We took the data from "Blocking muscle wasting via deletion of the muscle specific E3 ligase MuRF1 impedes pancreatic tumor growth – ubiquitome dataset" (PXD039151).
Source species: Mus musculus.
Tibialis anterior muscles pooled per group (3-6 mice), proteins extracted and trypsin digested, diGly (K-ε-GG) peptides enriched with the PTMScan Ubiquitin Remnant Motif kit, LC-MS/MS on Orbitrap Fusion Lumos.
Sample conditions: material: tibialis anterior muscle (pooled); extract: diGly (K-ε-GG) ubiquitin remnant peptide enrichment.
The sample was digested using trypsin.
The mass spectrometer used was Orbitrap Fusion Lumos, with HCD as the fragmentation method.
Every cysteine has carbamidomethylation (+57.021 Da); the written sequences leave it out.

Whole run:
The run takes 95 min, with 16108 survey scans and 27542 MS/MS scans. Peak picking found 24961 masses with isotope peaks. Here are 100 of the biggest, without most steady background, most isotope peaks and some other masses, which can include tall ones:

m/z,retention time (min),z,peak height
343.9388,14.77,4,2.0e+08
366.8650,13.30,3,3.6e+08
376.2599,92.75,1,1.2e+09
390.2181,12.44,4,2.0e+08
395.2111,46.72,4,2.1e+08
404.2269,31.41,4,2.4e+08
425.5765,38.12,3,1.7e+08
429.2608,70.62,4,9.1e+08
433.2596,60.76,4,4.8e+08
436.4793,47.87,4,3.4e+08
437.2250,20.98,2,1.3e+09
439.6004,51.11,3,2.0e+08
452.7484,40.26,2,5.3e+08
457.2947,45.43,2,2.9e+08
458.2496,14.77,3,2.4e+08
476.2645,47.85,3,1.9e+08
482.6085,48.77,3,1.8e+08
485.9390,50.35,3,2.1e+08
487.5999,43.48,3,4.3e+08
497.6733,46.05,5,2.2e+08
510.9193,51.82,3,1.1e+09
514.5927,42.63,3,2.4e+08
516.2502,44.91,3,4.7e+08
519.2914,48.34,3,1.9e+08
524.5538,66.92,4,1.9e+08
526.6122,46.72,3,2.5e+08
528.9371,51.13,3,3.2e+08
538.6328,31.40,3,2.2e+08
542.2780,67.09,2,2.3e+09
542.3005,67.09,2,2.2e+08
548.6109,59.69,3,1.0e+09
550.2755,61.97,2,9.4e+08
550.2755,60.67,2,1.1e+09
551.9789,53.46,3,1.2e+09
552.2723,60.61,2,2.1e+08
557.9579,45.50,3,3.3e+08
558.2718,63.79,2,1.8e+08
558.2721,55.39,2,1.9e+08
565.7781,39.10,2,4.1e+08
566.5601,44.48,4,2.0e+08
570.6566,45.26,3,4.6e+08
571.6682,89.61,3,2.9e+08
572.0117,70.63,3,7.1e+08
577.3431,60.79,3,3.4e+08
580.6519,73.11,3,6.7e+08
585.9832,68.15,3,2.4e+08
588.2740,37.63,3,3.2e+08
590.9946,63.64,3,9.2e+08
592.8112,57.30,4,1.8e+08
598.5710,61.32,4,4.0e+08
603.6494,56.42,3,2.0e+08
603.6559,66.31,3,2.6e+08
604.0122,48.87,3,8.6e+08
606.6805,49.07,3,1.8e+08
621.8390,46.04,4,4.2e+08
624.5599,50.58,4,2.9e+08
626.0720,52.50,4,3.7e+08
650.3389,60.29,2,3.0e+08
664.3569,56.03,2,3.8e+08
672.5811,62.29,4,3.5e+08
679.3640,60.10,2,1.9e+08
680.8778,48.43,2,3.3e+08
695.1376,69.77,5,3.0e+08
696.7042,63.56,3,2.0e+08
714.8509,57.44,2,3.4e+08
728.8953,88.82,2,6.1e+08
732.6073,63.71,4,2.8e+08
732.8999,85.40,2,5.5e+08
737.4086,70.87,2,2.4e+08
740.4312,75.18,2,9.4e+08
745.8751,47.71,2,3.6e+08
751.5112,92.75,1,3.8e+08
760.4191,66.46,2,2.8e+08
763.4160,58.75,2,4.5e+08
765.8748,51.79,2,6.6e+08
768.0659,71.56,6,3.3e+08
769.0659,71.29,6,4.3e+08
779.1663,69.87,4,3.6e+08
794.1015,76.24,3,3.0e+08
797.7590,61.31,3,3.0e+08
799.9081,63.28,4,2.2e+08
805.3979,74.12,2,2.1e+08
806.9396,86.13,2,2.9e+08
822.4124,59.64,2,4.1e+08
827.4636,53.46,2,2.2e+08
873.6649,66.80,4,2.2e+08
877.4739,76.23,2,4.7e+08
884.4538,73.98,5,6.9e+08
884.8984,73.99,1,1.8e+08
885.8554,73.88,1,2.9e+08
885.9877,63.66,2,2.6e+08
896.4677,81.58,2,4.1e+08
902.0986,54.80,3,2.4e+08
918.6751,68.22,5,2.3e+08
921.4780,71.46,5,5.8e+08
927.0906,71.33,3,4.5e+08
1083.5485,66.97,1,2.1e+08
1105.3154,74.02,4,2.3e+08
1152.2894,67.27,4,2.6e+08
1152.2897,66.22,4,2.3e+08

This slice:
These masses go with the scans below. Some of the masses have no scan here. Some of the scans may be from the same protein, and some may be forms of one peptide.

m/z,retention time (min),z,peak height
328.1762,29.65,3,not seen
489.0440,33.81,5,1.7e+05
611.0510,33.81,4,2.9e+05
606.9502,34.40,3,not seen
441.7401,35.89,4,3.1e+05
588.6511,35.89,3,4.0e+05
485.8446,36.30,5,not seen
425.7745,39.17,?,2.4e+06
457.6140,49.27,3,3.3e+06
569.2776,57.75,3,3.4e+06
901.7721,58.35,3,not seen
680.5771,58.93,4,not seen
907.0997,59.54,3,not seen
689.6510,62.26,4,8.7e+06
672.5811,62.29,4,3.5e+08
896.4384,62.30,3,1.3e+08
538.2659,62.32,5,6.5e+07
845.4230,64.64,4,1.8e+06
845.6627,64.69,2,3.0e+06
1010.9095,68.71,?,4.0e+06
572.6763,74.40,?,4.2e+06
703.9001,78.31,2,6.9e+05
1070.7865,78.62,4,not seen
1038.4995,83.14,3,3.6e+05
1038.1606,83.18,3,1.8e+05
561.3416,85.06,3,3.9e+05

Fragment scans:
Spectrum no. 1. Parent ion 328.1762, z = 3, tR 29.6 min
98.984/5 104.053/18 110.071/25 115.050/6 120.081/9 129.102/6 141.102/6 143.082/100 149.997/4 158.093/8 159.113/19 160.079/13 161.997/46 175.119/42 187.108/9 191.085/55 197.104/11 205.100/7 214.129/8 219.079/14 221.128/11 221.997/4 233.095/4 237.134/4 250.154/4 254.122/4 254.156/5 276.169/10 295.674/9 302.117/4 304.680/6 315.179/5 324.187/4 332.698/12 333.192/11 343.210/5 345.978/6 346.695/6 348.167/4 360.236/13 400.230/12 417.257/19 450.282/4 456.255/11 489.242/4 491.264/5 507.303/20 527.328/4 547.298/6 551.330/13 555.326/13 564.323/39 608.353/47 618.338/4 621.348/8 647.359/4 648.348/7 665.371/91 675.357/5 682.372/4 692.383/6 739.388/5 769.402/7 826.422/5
Annotation: 175.119: y1+ | 417.257: y2+ | 564.323: y3+ | 665.371: y4+ | 333.192: y4++ | 187.108: b2+ | 158.093: y1-NH3+ | 400.230: y2-NH3+ | 547.298: y3-NH3+ | 647.359: y4-H2O+ | 648.348: y4-NH3+ | 324.187: y4-H2O++ | 159.113: a2+ | 491.264: internal TFK(gg) | 104.053: immonium M | 120.081: immonium F
Top candidate: VSMTFK(gg)R [0.99]

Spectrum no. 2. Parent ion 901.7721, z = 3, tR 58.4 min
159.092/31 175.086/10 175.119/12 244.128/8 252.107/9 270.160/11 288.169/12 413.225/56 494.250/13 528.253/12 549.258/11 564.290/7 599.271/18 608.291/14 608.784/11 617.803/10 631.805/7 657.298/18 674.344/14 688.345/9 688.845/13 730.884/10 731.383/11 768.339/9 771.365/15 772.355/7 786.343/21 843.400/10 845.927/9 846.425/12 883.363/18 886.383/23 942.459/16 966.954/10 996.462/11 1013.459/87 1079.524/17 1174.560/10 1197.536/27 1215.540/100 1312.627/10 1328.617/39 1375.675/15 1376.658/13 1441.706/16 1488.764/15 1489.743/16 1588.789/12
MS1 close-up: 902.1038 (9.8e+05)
Annotation: 175.119: y1+ | 413.225: y3+ | 528.253: y4+ | 657.298: y5+ | 786.343: y6+ | 1013.459: y8+ | 1215.540: y9+ | 1328.617: y10+ | 1441.706: y11+ | 1588.789: y12+ | 494.250: b4+ | 608.291: b5+ | 771.365: b6+ | 886.383: b7+ | 631.805: b10++ | 1375.675: b11+ | 688.345: b11++ | 1488.764: b12+ | 845.927: b13++ | 768.339: y6-H2O+ | 883.363: y7-NH3+ | 1197.536: y9-H2O+ | 599.271: y9-H2O++ | 996.462: b8-H2O+ | 549.258: b9-H2O++ | 1079.524: b17-H2O++ | 244.128: internal DK | 252.107: internal HN | 159.092: immonium W | 688.845: b11++ 13C | 846.425: b13++ 13C
Top candidate: GIWHNYDKTFLIW(ox)INEEDHTR [0.90]

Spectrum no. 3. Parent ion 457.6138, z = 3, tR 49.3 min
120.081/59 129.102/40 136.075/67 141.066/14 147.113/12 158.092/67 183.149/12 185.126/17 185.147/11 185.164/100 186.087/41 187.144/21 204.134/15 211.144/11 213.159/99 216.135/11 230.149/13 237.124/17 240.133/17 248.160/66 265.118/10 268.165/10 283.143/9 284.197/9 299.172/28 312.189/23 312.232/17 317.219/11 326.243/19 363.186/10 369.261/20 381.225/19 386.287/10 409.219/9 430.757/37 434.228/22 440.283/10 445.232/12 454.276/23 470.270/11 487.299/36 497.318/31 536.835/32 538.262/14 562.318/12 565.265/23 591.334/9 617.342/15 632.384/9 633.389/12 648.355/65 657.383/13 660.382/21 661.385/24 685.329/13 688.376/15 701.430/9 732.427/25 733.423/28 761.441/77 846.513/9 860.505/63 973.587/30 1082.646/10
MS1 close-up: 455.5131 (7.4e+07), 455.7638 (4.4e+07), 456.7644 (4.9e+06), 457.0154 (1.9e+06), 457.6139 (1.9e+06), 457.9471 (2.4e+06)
Annotation: 147.113: y1+ | 204.134: y2+ | 317.219: y3+ | 454.276: y4+ | 591.334: y5+ | 648.355: y6+ | 761.441: y7+ | 381.225: y7++ | 860.505: y8+ | 430.757: y8++ | 973.587: y9+ | 487.299: y9++ | 536.835: y10++ | 186.087: b2+ | 299.172: b3+ | 129.102: y1-H2O+ | 158.092: a2+ | 284.197: internal AIV | 326.243: internal IVI | 445.232: internal LGHH
Top candidate: NAIVIVLGHHLGK [0.99]

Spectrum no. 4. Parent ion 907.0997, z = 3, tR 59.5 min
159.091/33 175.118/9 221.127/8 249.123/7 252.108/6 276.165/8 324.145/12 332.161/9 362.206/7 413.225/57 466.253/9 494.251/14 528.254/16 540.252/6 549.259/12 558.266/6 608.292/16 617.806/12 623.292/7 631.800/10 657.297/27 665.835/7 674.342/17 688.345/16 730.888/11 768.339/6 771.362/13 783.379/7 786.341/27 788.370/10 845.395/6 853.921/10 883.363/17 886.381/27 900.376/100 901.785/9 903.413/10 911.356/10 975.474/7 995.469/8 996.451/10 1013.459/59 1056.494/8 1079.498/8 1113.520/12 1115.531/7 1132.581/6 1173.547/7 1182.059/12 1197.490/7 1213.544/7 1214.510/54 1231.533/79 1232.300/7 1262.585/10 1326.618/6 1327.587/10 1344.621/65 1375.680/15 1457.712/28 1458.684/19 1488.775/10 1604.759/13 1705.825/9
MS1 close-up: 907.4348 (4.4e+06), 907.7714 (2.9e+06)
Against scan 2, the neutral mass is about 15.98 Da heavier. The peaks in common include scan 2's b11++, b12+, y1+, y3+, y4+, y5+, y6+ and y8+. Moved by the same mass, divided by the ion's charge: scan 2's b13++ to 853.921, y9+ to 1231.533, y10+ to 1344.621, y11+ to 1457.712, y12+ to 1604.759.
Annotation: 175.118: y1+ | 276.165: y2+ | 413.225: y3+ | 528.254: y4+ | 657.297: y5+ | 786.341: y6+ | 900.376: y7+ | 1013.459: y8+ | 1231.533: y9+ | 1344.621: y10+ | 1457.712: y11+ | 1604.759: y12+ | 1705.825: y13+ | 1056.494: y16++ | 1113.520: y17++ | 1182.059: y18++ | 788.370: y18+++ | 494.251: b4+ | 608.292: b5+ | 771.362: b6+ | 886.381: b7+ | 1115.531: b9+ | 558.266: b9++ | 1262.585: b10+ | 631.800: b10++ | 1375.680: b11+ | 688.345: b11++ | 1488.775: b12+ | 853.921: b13++ | 768.339: y6-H2O+ | 883.363: y7-NH3+ | 995.469: y8-H2O+ | 1213.544: y9-H2O+ | 1214.510: y9-NH3+ | 1326.618: y10-H2O+ | 1327.587: y10-NH3+ | 1173.547: y18-NH3++ | 996.451: b8-H2O+ | 549.259: b9-H2O++ | 623.292: b10-NH3++ | 845.395: b13-NH3++ | 466.253: a4+ | 221.127: internal TF-CO | 249.123: internal TF | 252.108: internal HN | 324.145: internal WH | 332.161: internal IW(diox) | 362.206: internal TFL | 159.091: immonium W
Top candidate: GIWHNYDKTFLIW(diox)INEEDHTR [0.90]

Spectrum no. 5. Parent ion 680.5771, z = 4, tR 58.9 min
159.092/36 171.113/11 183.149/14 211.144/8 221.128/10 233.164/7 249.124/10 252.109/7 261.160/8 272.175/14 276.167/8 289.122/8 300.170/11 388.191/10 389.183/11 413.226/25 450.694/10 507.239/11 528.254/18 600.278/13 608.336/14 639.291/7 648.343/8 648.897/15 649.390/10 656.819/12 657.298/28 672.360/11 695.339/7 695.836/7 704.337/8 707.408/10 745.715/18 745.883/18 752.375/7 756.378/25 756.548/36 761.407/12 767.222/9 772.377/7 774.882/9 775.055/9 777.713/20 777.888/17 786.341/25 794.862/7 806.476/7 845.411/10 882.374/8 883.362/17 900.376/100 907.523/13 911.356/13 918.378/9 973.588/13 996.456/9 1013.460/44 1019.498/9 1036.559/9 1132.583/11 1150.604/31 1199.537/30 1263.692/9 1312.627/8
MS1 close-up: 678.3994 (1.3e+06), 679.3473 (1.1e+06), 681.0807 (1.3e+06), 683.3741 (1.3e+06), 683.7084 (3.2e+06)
The same neutral mass as scan 4, in a different charge state. A modification may sit on another residue here, which would move the fragments between the two sites. The peaks in common include that scan's y2+, y3+, y4+, y5+, y6+, y7+ and y8+.
Annotation: 276.167: y2+ | 413.226: y3+ | 528.254: y4+ | 657.298: y5+ | 786.341: y6+ | 900.376: y7+ | 450.694: y7++ | 1013.460: y8+ | 507.239: y8++ | 1199.537: y9+ | 600.278: y9++ | 1312.627: y10+ | 656.819: y10++ | 777.713: y18+++ | 171.113: b2+ | 389.183: b3+ | 918.378: b7+ | 704.337: b11++ | 639.291: y5-H2O+ | 882.374: y7-H2O+ | 883.362: y7-NH3+ | 996.456: y8-NH3+ | 777.888: y12-H2O++ | 695.339: b11-H2O++ | 695.836: b11-NH3++ | 752.375: b12-NH3++ | 845.411: b13-NH3++ | 221.128: internal TF-CO | 233.164: internal FL-CO | 249.124: internal TF | 252.109: internal HN | 261.160: internal FL | 272.175: internal IW-CO | 300.170: internal IW | 159.092: immonium W
Top candidate: GIW(diox)HNYDKTFLIWINEEDHTR [0.85]

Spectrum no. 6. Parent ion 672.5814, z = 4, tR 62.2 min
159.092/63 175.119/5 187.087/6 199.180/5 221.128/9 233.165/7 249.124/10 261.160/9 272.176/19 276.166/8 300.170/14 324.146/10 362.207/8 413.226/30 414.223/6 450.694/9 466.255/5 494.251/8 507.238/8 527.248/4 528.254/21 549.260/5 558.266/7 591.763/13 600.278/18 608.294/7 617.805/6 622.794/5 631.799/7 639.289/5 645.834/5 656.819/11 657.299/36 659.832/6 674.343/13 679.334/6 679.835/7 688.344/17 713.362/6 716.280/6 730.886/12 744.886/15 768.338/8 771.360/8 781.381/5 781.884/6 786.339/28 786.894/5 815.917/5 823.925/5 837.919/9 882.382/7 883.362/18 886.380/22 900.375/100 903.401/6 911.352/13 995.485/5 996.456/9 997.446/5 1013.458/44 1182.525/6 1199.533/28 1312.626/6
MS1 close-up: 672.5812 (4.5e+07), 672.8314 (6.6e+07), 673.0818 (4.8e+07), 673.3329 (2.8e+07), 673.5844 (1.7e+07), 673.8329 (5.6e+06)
Compared with scan 2, the neutral mass is about 16.00 Da lighter. Shared peaks include scan 2's b10++, b11++, y1+, y3+, y4+, y5+, y6+ and y8+. Shifted by that mass, divided by the ion's charge: scan 2's b13++ to 837.919, y9+ to 1199.533, y10+ to 1312.626.
Annotation: 175.119: y1+ | 276.166: y2+ | 413.226: y3+ | 528.254: y4+ | 657.299: y5+ | 786.339: y6+ | 900.375: y7+ | 450.694: y7++ | 1013.458: y8+ | 507.238: y8++ | 1199.533: y9+ | 600.278: y9++ | 1312.626: y10+ | 656.819: y10++ | 713.362: y11++ | 786.894: y12++ | 494.251: b4+ | 608.294: b5+ | 771.360: b6+ | 886.380: b7+ | 558.266: b9++ | 631.799: b10++ | 688.344: b11++ | 744.886: b12++ | 837.919: b13++ | 639.289: y5-H2O+ | 768.338: y6-H2O+ | 882.382: y7-H2O+ | 883.362: y7-NH3+ | 1182.525: y9-NH3+ | 591.763: y9-NH3++ | 996.456: b8-H2O+ | 997.446: b8-NH3+ | 549.260: b9-H2O++ | 622.794: b10-H2O++ | 679.334: b11-H2O++ | 679.835: b11-NH3++ | 466.255: a4+ | 221.128: internal TF-CO | 233.165: internal FL-CO | 249.124: internal TF | 261.160: internal FL | 272.176: internal IW-CO | 300.170: internal IW | 324.146: internal WH | 362.207: internal TFL | 159.092: immonium W
Top candidate: GIWHNYDKTFLIWINEEDHTR [0.99]

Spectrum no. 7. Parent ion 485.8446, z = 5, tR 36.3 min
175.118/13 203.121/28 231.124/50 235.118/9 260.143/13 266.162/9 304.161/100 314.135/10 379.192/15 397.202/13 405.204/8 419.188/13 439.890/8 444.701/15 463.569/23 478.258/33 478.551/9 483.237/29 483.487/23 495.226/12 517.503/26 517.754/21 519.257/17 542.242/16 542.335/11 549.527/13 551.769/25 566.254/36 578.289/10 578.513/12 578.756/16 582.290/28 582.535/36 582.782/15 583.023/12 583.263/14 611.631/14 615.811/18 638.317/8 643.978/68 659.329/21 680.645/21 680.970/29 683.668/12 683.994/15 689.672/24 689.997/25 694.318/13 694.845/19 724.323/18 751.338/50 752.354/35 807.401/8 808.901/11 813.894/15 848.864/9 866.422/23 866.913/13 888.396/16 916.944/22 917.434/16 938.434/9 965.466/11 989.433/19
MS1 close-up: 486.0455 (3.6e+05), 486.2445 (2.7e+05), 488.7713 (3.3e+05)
Annotation: 175.118: y1+ | 304.161: y2+ | 419.188: y3+ | 566.254: y4+ | 694.318: y5+ | 751.338: y6+ | 888.396: y7+ | 444.701: y7++ | 989.433: y8+ | 495.226: y8++ | 551.769: y9++ | 615.811: y10++ | 659.329: y11++ | 439.890: y11+++ | 694.845: y12++ | 463.569: y12+++ | 752.354: y13++ | 808.901: y14++ | 866.422: y15++ | 916.944: y16++ | 611.631: y16+++ | 965.466: y17++ | 643.978: y17+++ | 689.672: y18+++ | 405.204: b7++ | 519.257: b9++ | 478.258: b4-H2O+ | 203.121: a2+ | 235.118: internal HP | 260.143: internal MK | 266.162: internal KH | 314.135: internal PTD | 397.202: internal MKH | 542.242: internal PTDLD
Top candidate: VMKHPTDLDASKITHGQFDER [0.99]

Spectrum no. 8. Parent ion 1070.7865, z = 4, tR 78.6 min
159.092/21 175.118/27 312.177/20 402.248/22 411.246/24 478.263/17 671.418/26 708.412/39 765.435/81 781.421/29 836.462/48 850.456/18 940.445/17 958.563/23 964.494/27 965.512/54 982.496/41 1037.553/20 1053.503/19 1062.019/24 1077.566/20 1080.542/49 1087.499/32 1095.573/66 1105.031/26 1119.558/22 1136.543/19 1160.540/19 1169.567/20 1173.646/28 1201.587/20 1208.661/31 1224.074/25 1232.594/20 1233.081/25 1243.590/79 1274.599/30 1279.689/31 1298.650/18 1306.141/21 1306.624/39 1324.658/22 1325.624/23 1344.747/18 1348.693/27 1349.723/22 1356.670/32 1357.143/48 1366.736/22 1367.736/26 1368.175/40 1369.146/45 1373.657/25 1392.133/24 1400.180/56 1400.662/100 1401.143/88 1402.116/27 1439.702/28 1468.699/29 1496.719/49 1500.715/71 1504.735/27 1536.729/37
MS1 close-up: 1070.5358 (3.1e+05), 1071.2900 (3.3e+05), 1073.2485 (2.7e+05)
Annotation: 175.118: y1+ | 402.248: y4+ | 671.418: y7+ | 958.563: y10+ | 1173.646: y12+ | 1077.566: y20++ | 1169.567: y22++ | 1306.141: y24++ | 1037.553: b9+ | 1119.558: b20++ | 1496.719: b26++ | 1136.543: b30+++ | 159.092: immonium W
Top candidate: RLPEAIEEVKN(deam)GGWSSWSPLWMCGYGLSQSTVGIVGLGR at M+2 [0.60]

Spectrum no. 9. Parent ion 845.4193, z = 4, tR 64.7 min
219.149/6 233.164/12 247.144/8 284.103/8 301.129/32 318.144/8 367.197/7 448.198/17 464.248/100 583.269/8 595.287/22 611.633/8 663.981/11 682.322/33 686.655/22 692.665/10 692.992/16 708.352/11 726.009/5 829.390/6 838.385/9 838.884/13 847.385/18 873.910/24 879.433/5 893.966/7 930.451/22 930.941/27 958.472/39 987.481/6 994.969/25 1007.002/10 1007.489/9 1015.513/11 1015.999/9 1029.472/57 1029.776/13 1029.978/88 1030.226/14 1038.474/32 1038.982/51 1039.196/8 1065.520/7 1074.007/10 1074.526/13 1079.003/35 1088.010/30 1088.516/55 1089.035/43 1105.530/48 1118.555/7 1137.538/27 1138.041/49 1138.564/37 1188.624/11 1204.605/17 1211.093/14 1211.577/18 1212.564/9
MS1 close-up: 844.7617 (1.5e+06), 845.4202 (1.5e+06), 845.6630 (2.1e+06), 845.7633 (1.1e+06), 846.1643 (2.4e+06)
Annotation: 367.197: y3+ | 464.248: y4+ | 595.287: y5+ | 682.322: y6+ | 958.472: y8+ | 1105.530: y9+ | 1204.605: y10+ | 301.129: b2+ | 448.198: b3+ | 708.352: b5+ | 838.385: b13++ | 873.910: b14++ | 930.451: b15++ | 994.969: b16++ | 1038.474: b17++ | 692.665: b17+++ | 1088.010: b18++ | 1137.538: b19++ | 1211.093: b20++ | 1088.516: y9-NH3+ | 1118.555: b8-H2O+ | 829.390: b13-H2O++ | 1029.472: b17-H2O++ | 1029.978: b17-NH3++ | 1079.003: b18-H2O++ | 219.149: internal VF-CO | 247.144: internal VF | 318.144: internal PGY | 838.884: b13++ 13C | 1038.982: b17++ 13C | 1138.041: b19++ 13C
Top candidate: YHFFLYKHTHEGDALESVVFIYSMPGYK [0.90]

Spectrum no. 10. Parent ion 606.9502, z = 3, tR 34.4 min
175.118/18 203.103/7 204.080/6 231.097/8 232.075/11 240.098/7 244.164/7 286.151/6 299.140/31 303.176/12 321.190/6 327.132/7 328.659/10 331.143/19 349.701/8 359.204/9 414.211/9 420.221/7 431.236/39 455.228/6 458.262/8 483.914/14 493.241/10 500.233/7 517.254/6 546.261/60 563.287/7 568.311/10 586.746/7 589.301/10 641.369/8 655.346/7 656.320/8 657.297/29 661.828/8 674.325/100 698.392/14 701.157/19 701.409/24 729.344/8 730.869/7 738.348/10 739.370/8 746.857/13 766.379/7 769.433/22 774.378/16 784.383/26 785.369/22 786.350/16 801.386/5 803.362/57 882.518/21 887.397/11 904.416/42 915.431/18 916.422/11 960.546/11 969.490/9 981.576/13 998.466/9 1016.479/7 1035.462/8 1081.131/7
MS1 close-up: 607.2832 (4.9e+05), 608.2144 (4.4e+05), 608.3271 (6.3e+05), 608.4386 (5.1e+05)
Annotation: 175.118: y1+ | 303.176: y2+ | 431.236: y3+ | 546.261: y4+ | 674.325: y5+ | 803.362: y6+ | 904.416: y7+ | 1035.462: y8+ | 746.857: y12++ | 327.132: b2+ | 455.228: b3+ | 568.311: b4+ | 655.346: b5+ | 784.383: b6+ | 915.431: b7+ | 1016.479: b8+ | 286.151: y2-NH3+ | 414.211: y3-NH3+ | 656.320: y5-H2O+ | 657.297: y5-NH3+ | 328.659: y5-H2O++ | 786.350: y6-NH3+ | 887.397: y7-NH3+ | 738.348: y12-NH3++ | 766.379: b6-H2O+ | 998.466: b8-H2O+ | 500.233: b8-NH3++ | 299.140: a2+ | 203.103: internal TE-CO | 231.097: internal TE | 458.262: internal KLSE
Top candidate: YYKLSEMTEQDQQR [0.99]

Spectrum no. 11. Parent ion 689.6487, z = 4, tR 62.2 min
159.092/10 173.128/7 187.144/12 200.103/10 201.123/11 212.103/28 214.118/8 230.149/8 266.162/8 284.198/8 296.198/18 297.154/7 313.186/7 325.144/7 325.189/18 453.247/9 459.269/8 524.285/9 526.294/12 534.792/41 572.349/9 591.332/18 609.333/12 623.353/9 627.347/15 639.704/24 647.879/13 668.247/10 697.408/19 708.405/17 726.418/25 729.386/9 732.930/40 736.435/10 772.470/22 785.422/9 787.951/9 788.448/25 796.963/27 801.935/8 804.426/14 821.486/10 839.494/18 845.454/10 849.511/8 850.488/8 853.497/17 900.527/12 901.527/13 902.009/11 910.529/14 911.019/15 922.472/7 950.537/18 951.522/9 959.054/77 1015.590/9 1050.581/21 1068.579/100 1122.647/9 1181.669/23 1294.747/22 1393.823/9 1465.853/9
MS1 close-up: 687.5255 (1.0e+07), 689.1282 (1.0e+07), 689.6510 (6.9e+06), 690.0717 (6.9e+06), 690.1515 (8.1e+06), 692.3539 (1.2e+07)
Annotation: 729.386: y6+ | 1068.579: y8+ | 534.792: y8++ | 1181.669: y9+ | 591.332: y9++ | 1294.747: y10+ | 647.879: y10++ | 1393.823: y11+ | 697.408: y11++ | 732.930: y12++ | 796.963: y13++ | 853.497: y14++ | 910.529: y15++ | 959.054: y16++ | 639.704: y16+++ | 1015.590: y17++ | 201.123: b2+ | 627.347: b7+ | 726.418: b8+ | 839.494: b9+ | 1050.581: b11+ | 266.162: y2-H2O+ | 787.951: y13-H2O++ | 788.448: y13-NH3++ | 901.527: y15-H2O++ | 902.009: y15-NH3++ | 950.537: y16-NH3++ | 296.198: b3-H2O+ | 609.333: b7-H2O+ | 708.405: b8-H2O+ | 821.486: b9-H2O+ | 173.128: a2+ | 200.103: internal AQ | 212.103: internal PN | 214.118: internal GGV | 230.149: internal KT | 284.198: internal AVL | 313.186: internal IAQ | 325.189: internal LPN | 453.247: internal PNIQ | 524.285: internal PNIQA | 623.353: internal PNIQAV
Top candidate: VTIAQGGVLPNIQAVLLPK(gg)KTESHK [0.95]
Further peaks fit a co-eluting peptide: ITKFENAFLSHVISQHQSLLGNIR/4 at m/z 688.88, with 459.269: y4+ | 572.349: y5+ | 772.470: y7+ | 804.426: b7+ | 900.527: y8+

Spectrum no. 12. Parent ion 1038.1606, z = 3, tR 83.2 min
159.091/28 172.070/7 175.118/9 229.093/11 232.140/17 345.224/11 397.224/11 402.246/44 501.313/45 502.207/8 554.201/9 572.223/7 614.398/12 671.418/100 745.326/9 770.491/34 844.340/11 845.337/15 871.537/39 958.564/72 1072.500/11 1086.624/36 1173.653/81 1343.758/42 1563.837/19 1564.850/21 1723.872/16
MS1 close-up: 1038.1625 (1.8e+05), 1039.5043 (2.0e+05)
Annotation: 175.118: y1+ | 232.140: y2+ | 345.224: y3+ | 402.246: y4+ | 501.313: y5+ | 614.398: y6+ | 671.418: y7+ | 770.491: y8+ | 871.537: y9+ | 958.564: y10+ | 1086.624: y11+ | 1173.653: y12+ | 1343.758: y14+ | 1563.837: y16+ | 1723.872: y17+ | 172.070: b2+ | 229.093: b3+ | 502.207: b5+ | 844.340: b8-H2O+ | 397.224: internal PLW | 159.091: immonium W | 1564.850: y16+ 13C
Top candidate: NGGWSSWSPLWMCGYGLSQSTVGIVGLGR [0.99]

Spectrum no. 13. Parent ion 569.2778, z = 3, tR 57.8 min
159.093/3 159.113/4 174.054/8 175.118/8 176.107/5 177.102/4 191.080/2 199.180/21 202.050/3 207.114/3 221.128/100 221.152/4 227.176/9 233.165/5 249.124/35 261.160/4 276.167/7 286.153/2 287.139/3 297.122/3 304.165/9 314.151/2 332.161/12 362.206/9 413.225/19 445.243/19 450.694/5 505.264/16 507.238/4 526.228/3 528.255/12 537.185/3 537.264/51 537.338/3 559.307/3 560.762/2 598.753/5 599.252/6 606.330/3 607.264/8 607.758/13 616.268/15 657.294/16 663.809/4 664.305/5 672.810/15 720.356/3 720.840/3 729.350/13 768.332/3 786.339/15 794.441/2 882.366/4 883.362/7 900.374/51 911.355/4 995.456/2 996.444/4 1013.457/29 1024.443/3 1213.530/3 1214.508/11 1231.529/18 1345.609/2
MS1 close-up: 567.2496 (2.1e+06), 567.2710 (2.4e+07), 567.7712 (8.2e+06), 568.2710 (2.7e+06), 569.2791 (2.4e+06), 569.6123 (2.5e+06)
Against scan 4, the neutral mass is about 1013.47 Da lighter. The peaks in common include that scan's y2+, y3+, y4+, y5+, y6+, y7+, y8+ and y9+. Shifted by that mass: that scan's b10+ to 249.124 (b2+ here), b11+ to 362.206 (b3+ here).
Annotation: 175.118: y1+ | 276.167: y2+ | 413.225: y3+ | 207.114: y3++ | 528.255: y4+ | 657.294: y5+ | 786.339: y6+ | 900.374: y7+ | 450.694: y7++ | 1013.457: y8+ | 507.238: y8++ | 1231.529: y9+ | 616.268: y9++ | 672.810: y10++ | 729.350: y11++ | 249.124: b2+ | 362.206: b3+ | 768.332: y6-H2O+ | 882.366: y7-H2O+ | 883.362: y7-NH3+ | 995.456: y8-H2O+ | 996.444: y8-NH3+ | 1213.530: y9-H2O+ | 1214.508: y9-NH3+ | 607.264: y9-H2O++ | 607.758: y9-NH3++ | 663.809: y10-H2O++ | 664.305: y10-NH3++ | 720.356: y11-H2O++ | 720.840: y11-NH3++ | 221.128: a2+ | 199.180: internal LI-CO | 227.176: internal LI | 233.165: internal FL-CO | 261.160: internal FL | 304.165: internal IW(diox)-CO | 332.161: internal IW(diox) | 445.243: internal LIW(diox) | 159.093: immonium W
Top candidate: TFLIW(diox)INEEDHTR [0.90]

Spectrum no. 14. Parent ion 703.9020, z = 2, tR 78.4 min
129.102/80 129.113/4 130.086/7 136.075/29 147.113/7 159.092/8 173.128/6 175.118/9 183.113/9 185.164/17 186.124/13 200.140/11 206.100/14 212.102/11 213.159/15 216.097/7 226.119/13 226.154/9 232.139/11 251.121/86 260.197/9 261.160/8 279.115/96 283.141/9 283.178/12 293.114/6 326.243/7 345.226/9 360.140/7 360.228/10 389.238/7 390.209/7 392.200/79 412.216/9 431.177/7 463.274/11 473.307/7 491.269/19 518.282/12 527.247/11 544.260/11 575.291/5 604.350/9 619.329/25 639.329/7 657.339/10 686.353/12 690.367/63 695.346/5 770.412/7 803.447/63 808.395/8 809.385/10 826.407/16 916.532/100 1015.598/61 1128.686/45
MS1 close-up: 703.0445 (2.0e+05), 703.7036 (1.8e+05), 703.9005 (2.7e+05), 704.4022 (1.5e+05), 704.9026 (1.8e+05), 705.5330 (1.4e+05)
Annotation: 147.113: y1+ | 260.197: y2+ | 389.238: y3+ | 518.282: y4+ | 619.329: y5+ | 690.367: y6+ | 803.447: y7+ | 916.532: y8+ | 1015.598: y9+ | 1128.686: y10+ | 279.115: b2+ | 392.200: b3+ | 491.269: b4+ | 604.350: b5+ | 129.102: y1-H2O+ | 130.086: y1-NH3+ | 251.121: a2+ | 463.274: a4+ | 185.164: internal LV-CO | 213.159: internal LV | 261.160: internal FL | 326.243: internal LVL | 360.140: internal TEE | 360.228: internal FLV | 431.177: internal ATEE
Top candidate: MFLVLIATEELK [0.99]

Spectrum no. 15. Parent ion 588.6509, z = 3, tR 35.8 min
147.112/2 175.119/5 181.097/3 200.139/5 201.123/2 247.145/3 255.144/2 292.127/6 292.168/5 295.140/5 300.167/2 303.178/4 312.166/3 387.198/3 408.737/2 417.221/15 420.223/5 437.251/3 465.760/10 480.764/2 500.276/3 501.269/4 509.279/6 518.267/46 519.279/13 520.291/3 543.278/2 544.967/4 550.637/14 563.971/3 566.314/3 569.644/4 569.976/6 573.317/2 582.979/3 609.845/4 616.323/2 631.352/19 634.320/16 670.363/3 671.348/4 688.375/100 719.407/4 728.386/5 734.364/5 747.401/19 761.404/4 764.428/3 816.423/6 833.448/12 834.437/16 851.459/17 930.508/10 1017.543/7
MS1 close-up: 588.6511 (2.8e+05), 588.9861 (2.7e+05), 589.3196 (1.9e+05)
Annotation: 175.119: y1+ | 303.178: y2+ | 417.221: y3+ | 518.267: y4+ | 631.352: y5+ | 688.375: y6+ | 930.508: y7+ | 465.760: y7++ | 1017.543: y8+ | 509.279: y8++ | 292.168: b2+ | 420.223: b3+ | 634.320: b5+ | 747.401: b6+ | 834.437: b7+ | 670.363: y6-H2O+ | 671.348: y6-NH3+ | 500.276: y8-H2O++ | 728.386: y12-NH3++ | 816.423: b7-H2O+ | 719.407: a6+ | 582.979: parent-NH3+++ | 201.123: internal LS | 292.127: internal YQ | 300.167: internal K(gg)G | 387.198: internal SK(gg)G
Top candidate: KYQVDLSK(gg)GLTNQR [0.99]

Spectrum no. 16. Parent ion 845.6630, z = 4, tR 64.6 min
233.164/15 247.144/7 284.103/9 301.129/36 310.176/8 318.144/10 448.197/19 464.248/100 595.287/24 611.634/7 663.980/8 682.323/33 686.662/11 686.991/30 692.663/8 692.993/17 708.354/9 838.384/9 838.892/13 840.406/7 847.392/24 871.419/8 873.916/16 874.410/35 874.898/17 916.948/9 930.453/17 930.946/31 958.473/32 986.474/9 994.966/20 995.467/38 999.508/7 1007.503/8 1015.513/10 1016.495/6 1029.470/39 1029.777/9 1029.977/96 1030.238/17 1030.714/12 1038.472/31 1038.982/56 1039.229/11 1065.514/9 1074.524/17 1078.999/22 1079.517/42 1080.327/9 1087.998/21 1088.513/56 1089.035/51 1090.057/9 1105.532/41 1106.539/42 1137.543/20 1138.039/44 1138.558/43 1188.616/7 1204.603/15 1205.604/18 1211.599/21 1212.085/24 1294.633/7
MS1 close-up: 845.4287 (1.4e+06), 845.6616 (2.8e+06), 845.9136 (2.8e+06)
Annotation: 310.176: y2+ | 464.248: y4+ | 595.287: y5+ | 682.323: y6+ | 958.473: y8+ | 1105.532: y9+ | 1204.603: y10+ | 301.129: b2+ | 448.197: b3+ | 708.354: b5+ | 871.419: b6+ | 999.508: b7+ | 838.384: b13++ | 873.916: b14++ | 930.453: b15++ | 994.966: b16++ | 1038.472: b17++ | 692.663: b17+++ | 1087.998: b18++ | 1137.543: b19++ | 1088.513: y9-NH3+ | 986.474: b16-NH3++ | 1029.470: b17-H2O++ | 1029.977: b17-NH3++ | 1078.999: b18-H2O++ | 1079.517: b18-NH3++ | 247.144: internal VF | 318.144: internal PGY | 692.993: b17+++ 13C | 838.892: b13++ 13C | 874.410: b14++ 13C | 995.467: b16++ 13C | 1038.982: b17++ 13C | 1106.539: y9+ 13C | 1138.039: b19++ 13C | 1205.604: y10+ 13C
Top candidate: YHFFLYKHTHEGDALESVVFIYSMPGYK at M+1 [0.99]

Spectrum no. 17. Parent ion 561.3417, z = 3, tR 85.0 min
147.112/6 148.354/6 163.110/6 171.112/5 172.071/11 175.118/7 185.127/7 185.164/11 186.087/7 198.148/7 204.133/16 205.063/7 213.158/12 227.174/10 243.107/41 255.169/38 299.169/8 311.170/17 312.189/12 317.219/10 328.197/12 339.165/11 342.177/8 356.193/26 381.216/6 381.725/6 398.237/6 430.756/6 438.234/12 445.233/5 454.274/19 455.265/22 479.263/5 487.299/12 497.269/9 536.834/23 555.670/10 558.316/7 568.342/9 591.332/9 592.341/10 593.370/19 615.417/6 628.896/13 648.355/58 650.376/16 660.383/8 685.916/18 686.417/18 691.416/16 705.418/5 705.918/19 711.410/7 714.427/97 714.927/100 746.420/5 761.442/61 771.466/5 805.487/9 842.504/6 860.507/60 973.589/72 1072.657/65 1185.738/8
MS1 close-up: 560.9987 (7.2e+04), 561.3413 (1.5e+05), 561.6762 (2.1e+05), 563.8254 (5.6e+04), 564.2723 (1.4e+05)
Annotation: no ion series assigned
Top candidate: not identified

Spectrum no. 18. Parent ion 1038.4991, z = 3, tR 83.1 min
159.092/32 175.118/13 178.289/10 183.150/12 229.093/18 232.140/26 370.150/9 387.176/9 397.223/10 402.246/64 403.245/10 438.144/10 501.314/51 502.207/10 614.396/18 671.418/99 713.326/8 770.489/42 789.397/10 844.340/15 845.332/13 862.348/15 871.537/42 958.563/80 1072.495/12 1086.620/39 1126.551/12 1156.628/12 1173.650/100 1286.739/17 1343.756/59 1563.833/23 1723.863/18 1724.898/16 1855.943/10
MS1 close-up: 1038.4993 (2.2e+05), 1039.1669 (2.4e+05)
Annotation: 175.118: y1+ | 232.140: y2+ | 402.246: y4+ | 501.314: y5+ | 614.396: y6+ | 671.418: y7+ | 770.489: y8+ | 871.537: y9+ | 958.563: y10+ | 1086.620: y11+ | 1173.650: y12+ | 1286.739: y13+ | 1343.756: y14+ | 1563.833: y16+ | 1723.863: y17+ | 229.093: b3+ | 502.207: b5+ | 862.348: b8+ | 1072.495: b10+ | 1156.628: y12-NH3+ | 844.340: b8-H2O+ | 845.332: b8-NH3+ | 397.223: internal PLW | 438.144: internal CGYG | 159.092: immonium W
Top candidate: NGGWSSWSPLWMCGYGLSQSTVGIVGLGR at M+1 [0.99]

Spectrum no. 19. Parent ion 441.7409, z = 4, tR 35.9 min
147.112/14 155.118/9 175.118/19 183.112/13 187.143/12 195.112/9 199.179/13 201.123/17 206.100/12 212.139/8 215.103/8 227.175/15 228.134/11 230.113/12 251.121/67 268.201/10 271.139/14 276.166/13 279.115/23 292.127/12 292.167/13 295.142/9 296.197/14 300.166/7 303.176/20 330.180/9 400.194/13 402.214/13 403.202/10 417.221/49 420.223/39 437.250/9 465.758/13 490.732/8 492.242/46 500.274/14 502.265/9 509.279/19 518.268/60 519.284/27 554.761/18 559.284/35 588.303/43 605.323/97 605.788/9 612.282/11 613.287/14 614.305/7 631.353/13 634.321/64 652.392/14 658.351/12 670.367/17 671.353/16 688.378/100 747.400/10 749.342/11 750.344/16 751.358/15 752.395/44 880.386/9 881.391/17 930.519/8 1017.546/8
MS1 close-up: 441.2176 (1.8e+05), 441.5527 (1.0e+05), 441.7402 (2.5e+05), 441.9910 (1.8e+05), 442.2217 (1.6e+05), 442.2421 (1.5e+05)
Same neutral mass as scan 15, at another charge and at about the same time. Recurring here: that scan's y3+, y4+, y5+, y6+, y7+, y7++, y8+ and y8++.
Annotation: 175.118: y1+ | 303.176: y2+ | 417.221: y3+ | 518.268: y4+ | 631.353: y5+ | 688.378: y6+ | 930.519: y7+ | 465.758: y7++ | 1017.546: y8+ | 509.279: y8++ | 292.167: b2+ | 420.223: b3+ | 519.284: b4+ | 634.321: b5+ | 747.400: b6+ | 400.194: y3-NH3+ | 251.121: y4-NH3++ | 670.367: y6-H2O+ | 671.353: y6-NH3+ | 500.274: y8-H2O++ | 402.214: b3-H2O+ | 403.202: b3-NH3+ | 502.265: b4-NH3+ | 183.112: internal LS-H2O | 201.123: internal LS | 215.103: internal VD | 228.134: internal QV | 300.166: internal K(gg)G | 330.180: internal SK(gg)
Top candidate: KYQVDLSK(gg)GLTNQR [0.99]

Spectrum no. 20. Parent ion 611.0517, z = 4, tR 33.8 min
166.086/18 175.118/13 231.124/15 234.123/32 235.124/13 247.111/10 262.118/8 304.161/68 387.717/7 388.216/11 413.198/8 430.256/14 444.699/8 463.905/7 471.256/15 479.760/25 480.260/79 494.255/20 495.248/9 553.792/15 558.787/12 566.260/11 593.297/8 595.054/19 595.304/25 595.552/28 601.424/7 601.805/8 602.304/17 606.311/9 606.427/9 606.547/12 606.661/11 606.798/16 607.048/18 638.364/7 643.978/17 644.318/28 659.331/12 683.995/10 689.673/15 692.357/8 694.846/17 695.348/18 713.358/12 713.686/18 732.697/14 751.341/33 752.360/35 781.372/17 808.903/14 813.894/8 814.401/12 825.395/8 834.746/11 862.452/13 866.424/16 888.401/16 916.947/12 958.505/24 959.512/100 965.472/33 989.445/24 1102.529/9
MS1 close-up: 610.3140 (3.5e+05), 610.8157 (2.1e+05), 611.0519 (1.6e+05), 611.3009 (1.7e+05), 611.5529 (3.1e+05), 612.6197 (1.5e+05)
Compared with scan 7, this peptide measures about 15.99 Da heavier. Recurring here: that scan's y12++, y13++, y14++, y15++, y16++, y17++, y17+++ and y18+++. Moved by the same mass, divided by the ion's charge: scan 7's b7++ to 413.198.
Annotation: 175.118: y1+ | 304.161: y2+ | 566.260: y4+ | 751.341: y6+ | 888.401: y7+ | 444.699: y7++ | 989.445: y8+ | 1102.529: y9+ | 659.331: y11++ | 694.846: y12++ | 752.360: y13++ | 808.903: y14++ | 866.424: y15++ | 916.947: y16++ | 965.472: y17++ | 643.978: y17+++ | 689.673: y18+++ | 781.372: y20+++ | 247.111: b2+ | 825.395: b7+ | 413.198: b7++ | 713.358: b19+++ | 494.255: b4-H2O+ | 495.248: b4-NH3+ | 692.357: b6-H2O+ | 595.054: parent-CH4SO++++ | 606.547: parent-H2O++++ | 606.798: parent-NH3++++ | 814.401: parent+++ | 595.304: parent-CH4SO++++ 13C | 595.552: parent-CH4SO++++ 13C2 | 607.048: parent-NH3++++ 13C | 644.318: y17+++ 13C | 695.348: y12++ 13C
Top candidate: VM(ox)KHPTDLDASKITHGQFDER [0.99]

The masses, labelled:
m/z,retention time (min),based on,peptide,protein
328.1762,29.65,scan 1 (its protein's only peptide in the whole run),VSMTFK(gg)R,Laptm4a (rests on one peptide)
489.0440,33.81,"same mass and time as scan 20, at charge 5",VM(ox)KHPTDLDASKITHGQFDER,Ckmt2
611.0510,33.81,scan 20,VM(ox)KHPTDLDASKITHGQFDER,Ckmt2
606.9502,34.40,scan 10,YYKLSEMTEQDQQR,Ckmt2
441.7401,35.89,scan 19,KYQVDLSK(gg)GLTNQR,Atp1a2
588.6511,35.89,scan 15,KYQVDLSK(gg)GLTNQR,Atp1a2
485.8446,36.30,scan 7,VMKHPTDLDASKITHGQFDER,Ckmt2
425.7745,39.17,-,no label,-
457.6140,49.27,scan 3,NAIVIVLGHHLGK,Hbb-b2 (or a close relative)
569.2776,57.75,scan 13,TFLIW(diox)INEEDHTR,Ckmt2
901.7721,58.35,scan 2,GIWHNYDKTFLIW(ox)INEEDHTR,Ckmt2
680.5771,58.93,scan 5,GIW(diox)HNYDKTFLIWINEEDHTR,Ckmt2
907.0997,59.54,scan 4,GIWHNYDKTFLIW(diox)INEEDHTR,Ckmt2
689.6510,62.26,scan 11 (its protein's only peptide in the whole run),VTIAQGGVLPNIQAVLLPK(gg)KTESHK,H2ac21 (or a close relative) (rests on one peptide)
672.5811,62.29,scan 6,GIWHNYDKTFLIWINEEDHTR,Ckmt2
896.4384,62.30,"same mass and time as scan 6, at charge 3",GIWHNYDKTFLIWINEEDHTR,Ckmt2
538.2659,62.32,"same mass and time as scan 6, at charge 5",GIWHNYDKTFLIWINEEDHTR,Ckmt2
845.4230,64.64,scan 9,YHFFLYKHTHEGDALESVVFIYSMPGYK,Twf2 (or a close relative)
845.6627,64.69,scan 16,YHFFLYKHTHEGDALESVVFIYSMPGYK at M+1,Twf2 (or a close relative)
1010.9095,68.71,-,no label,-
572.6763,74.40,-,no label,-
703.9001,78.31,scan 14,MFLVLIATEELK,Twf2
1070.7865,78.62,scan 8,RLPEAIEEVKN(deam)GGWSSWSPLWMCGYGLSQSTVGIVGLGR at M+2 (uncertain),"Grhpr, if the peptide is right"
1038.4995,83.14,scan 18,NGGWSSWSPLWMCGYGLSQSTVGIVGLGR at M+1,Grhpr
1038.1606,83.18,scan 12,NGGWSSWSPLWMCGYGLSQSTVGIVGLGR,Grhpr
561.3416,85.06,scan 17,no label,-

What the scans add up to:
- Scans 2, 4, 5, 6, 7, 10, 13 and 20: 4 peptides of Creatine kinase S-type, mitochondrial (Ckmt2, Q6P8J7). These scans cover residues 138-158, 207-220 and 250-270 of its 419 residues.
- Scans 9, 14 and 16: 2 peptides of Isoform 2 of Twinfilin-2 (Twf2, Q9Z0P5-2). These scans cover residues 1-12 and 234-261 of its 347 residues. 1 of the peptides could also come from a close relative.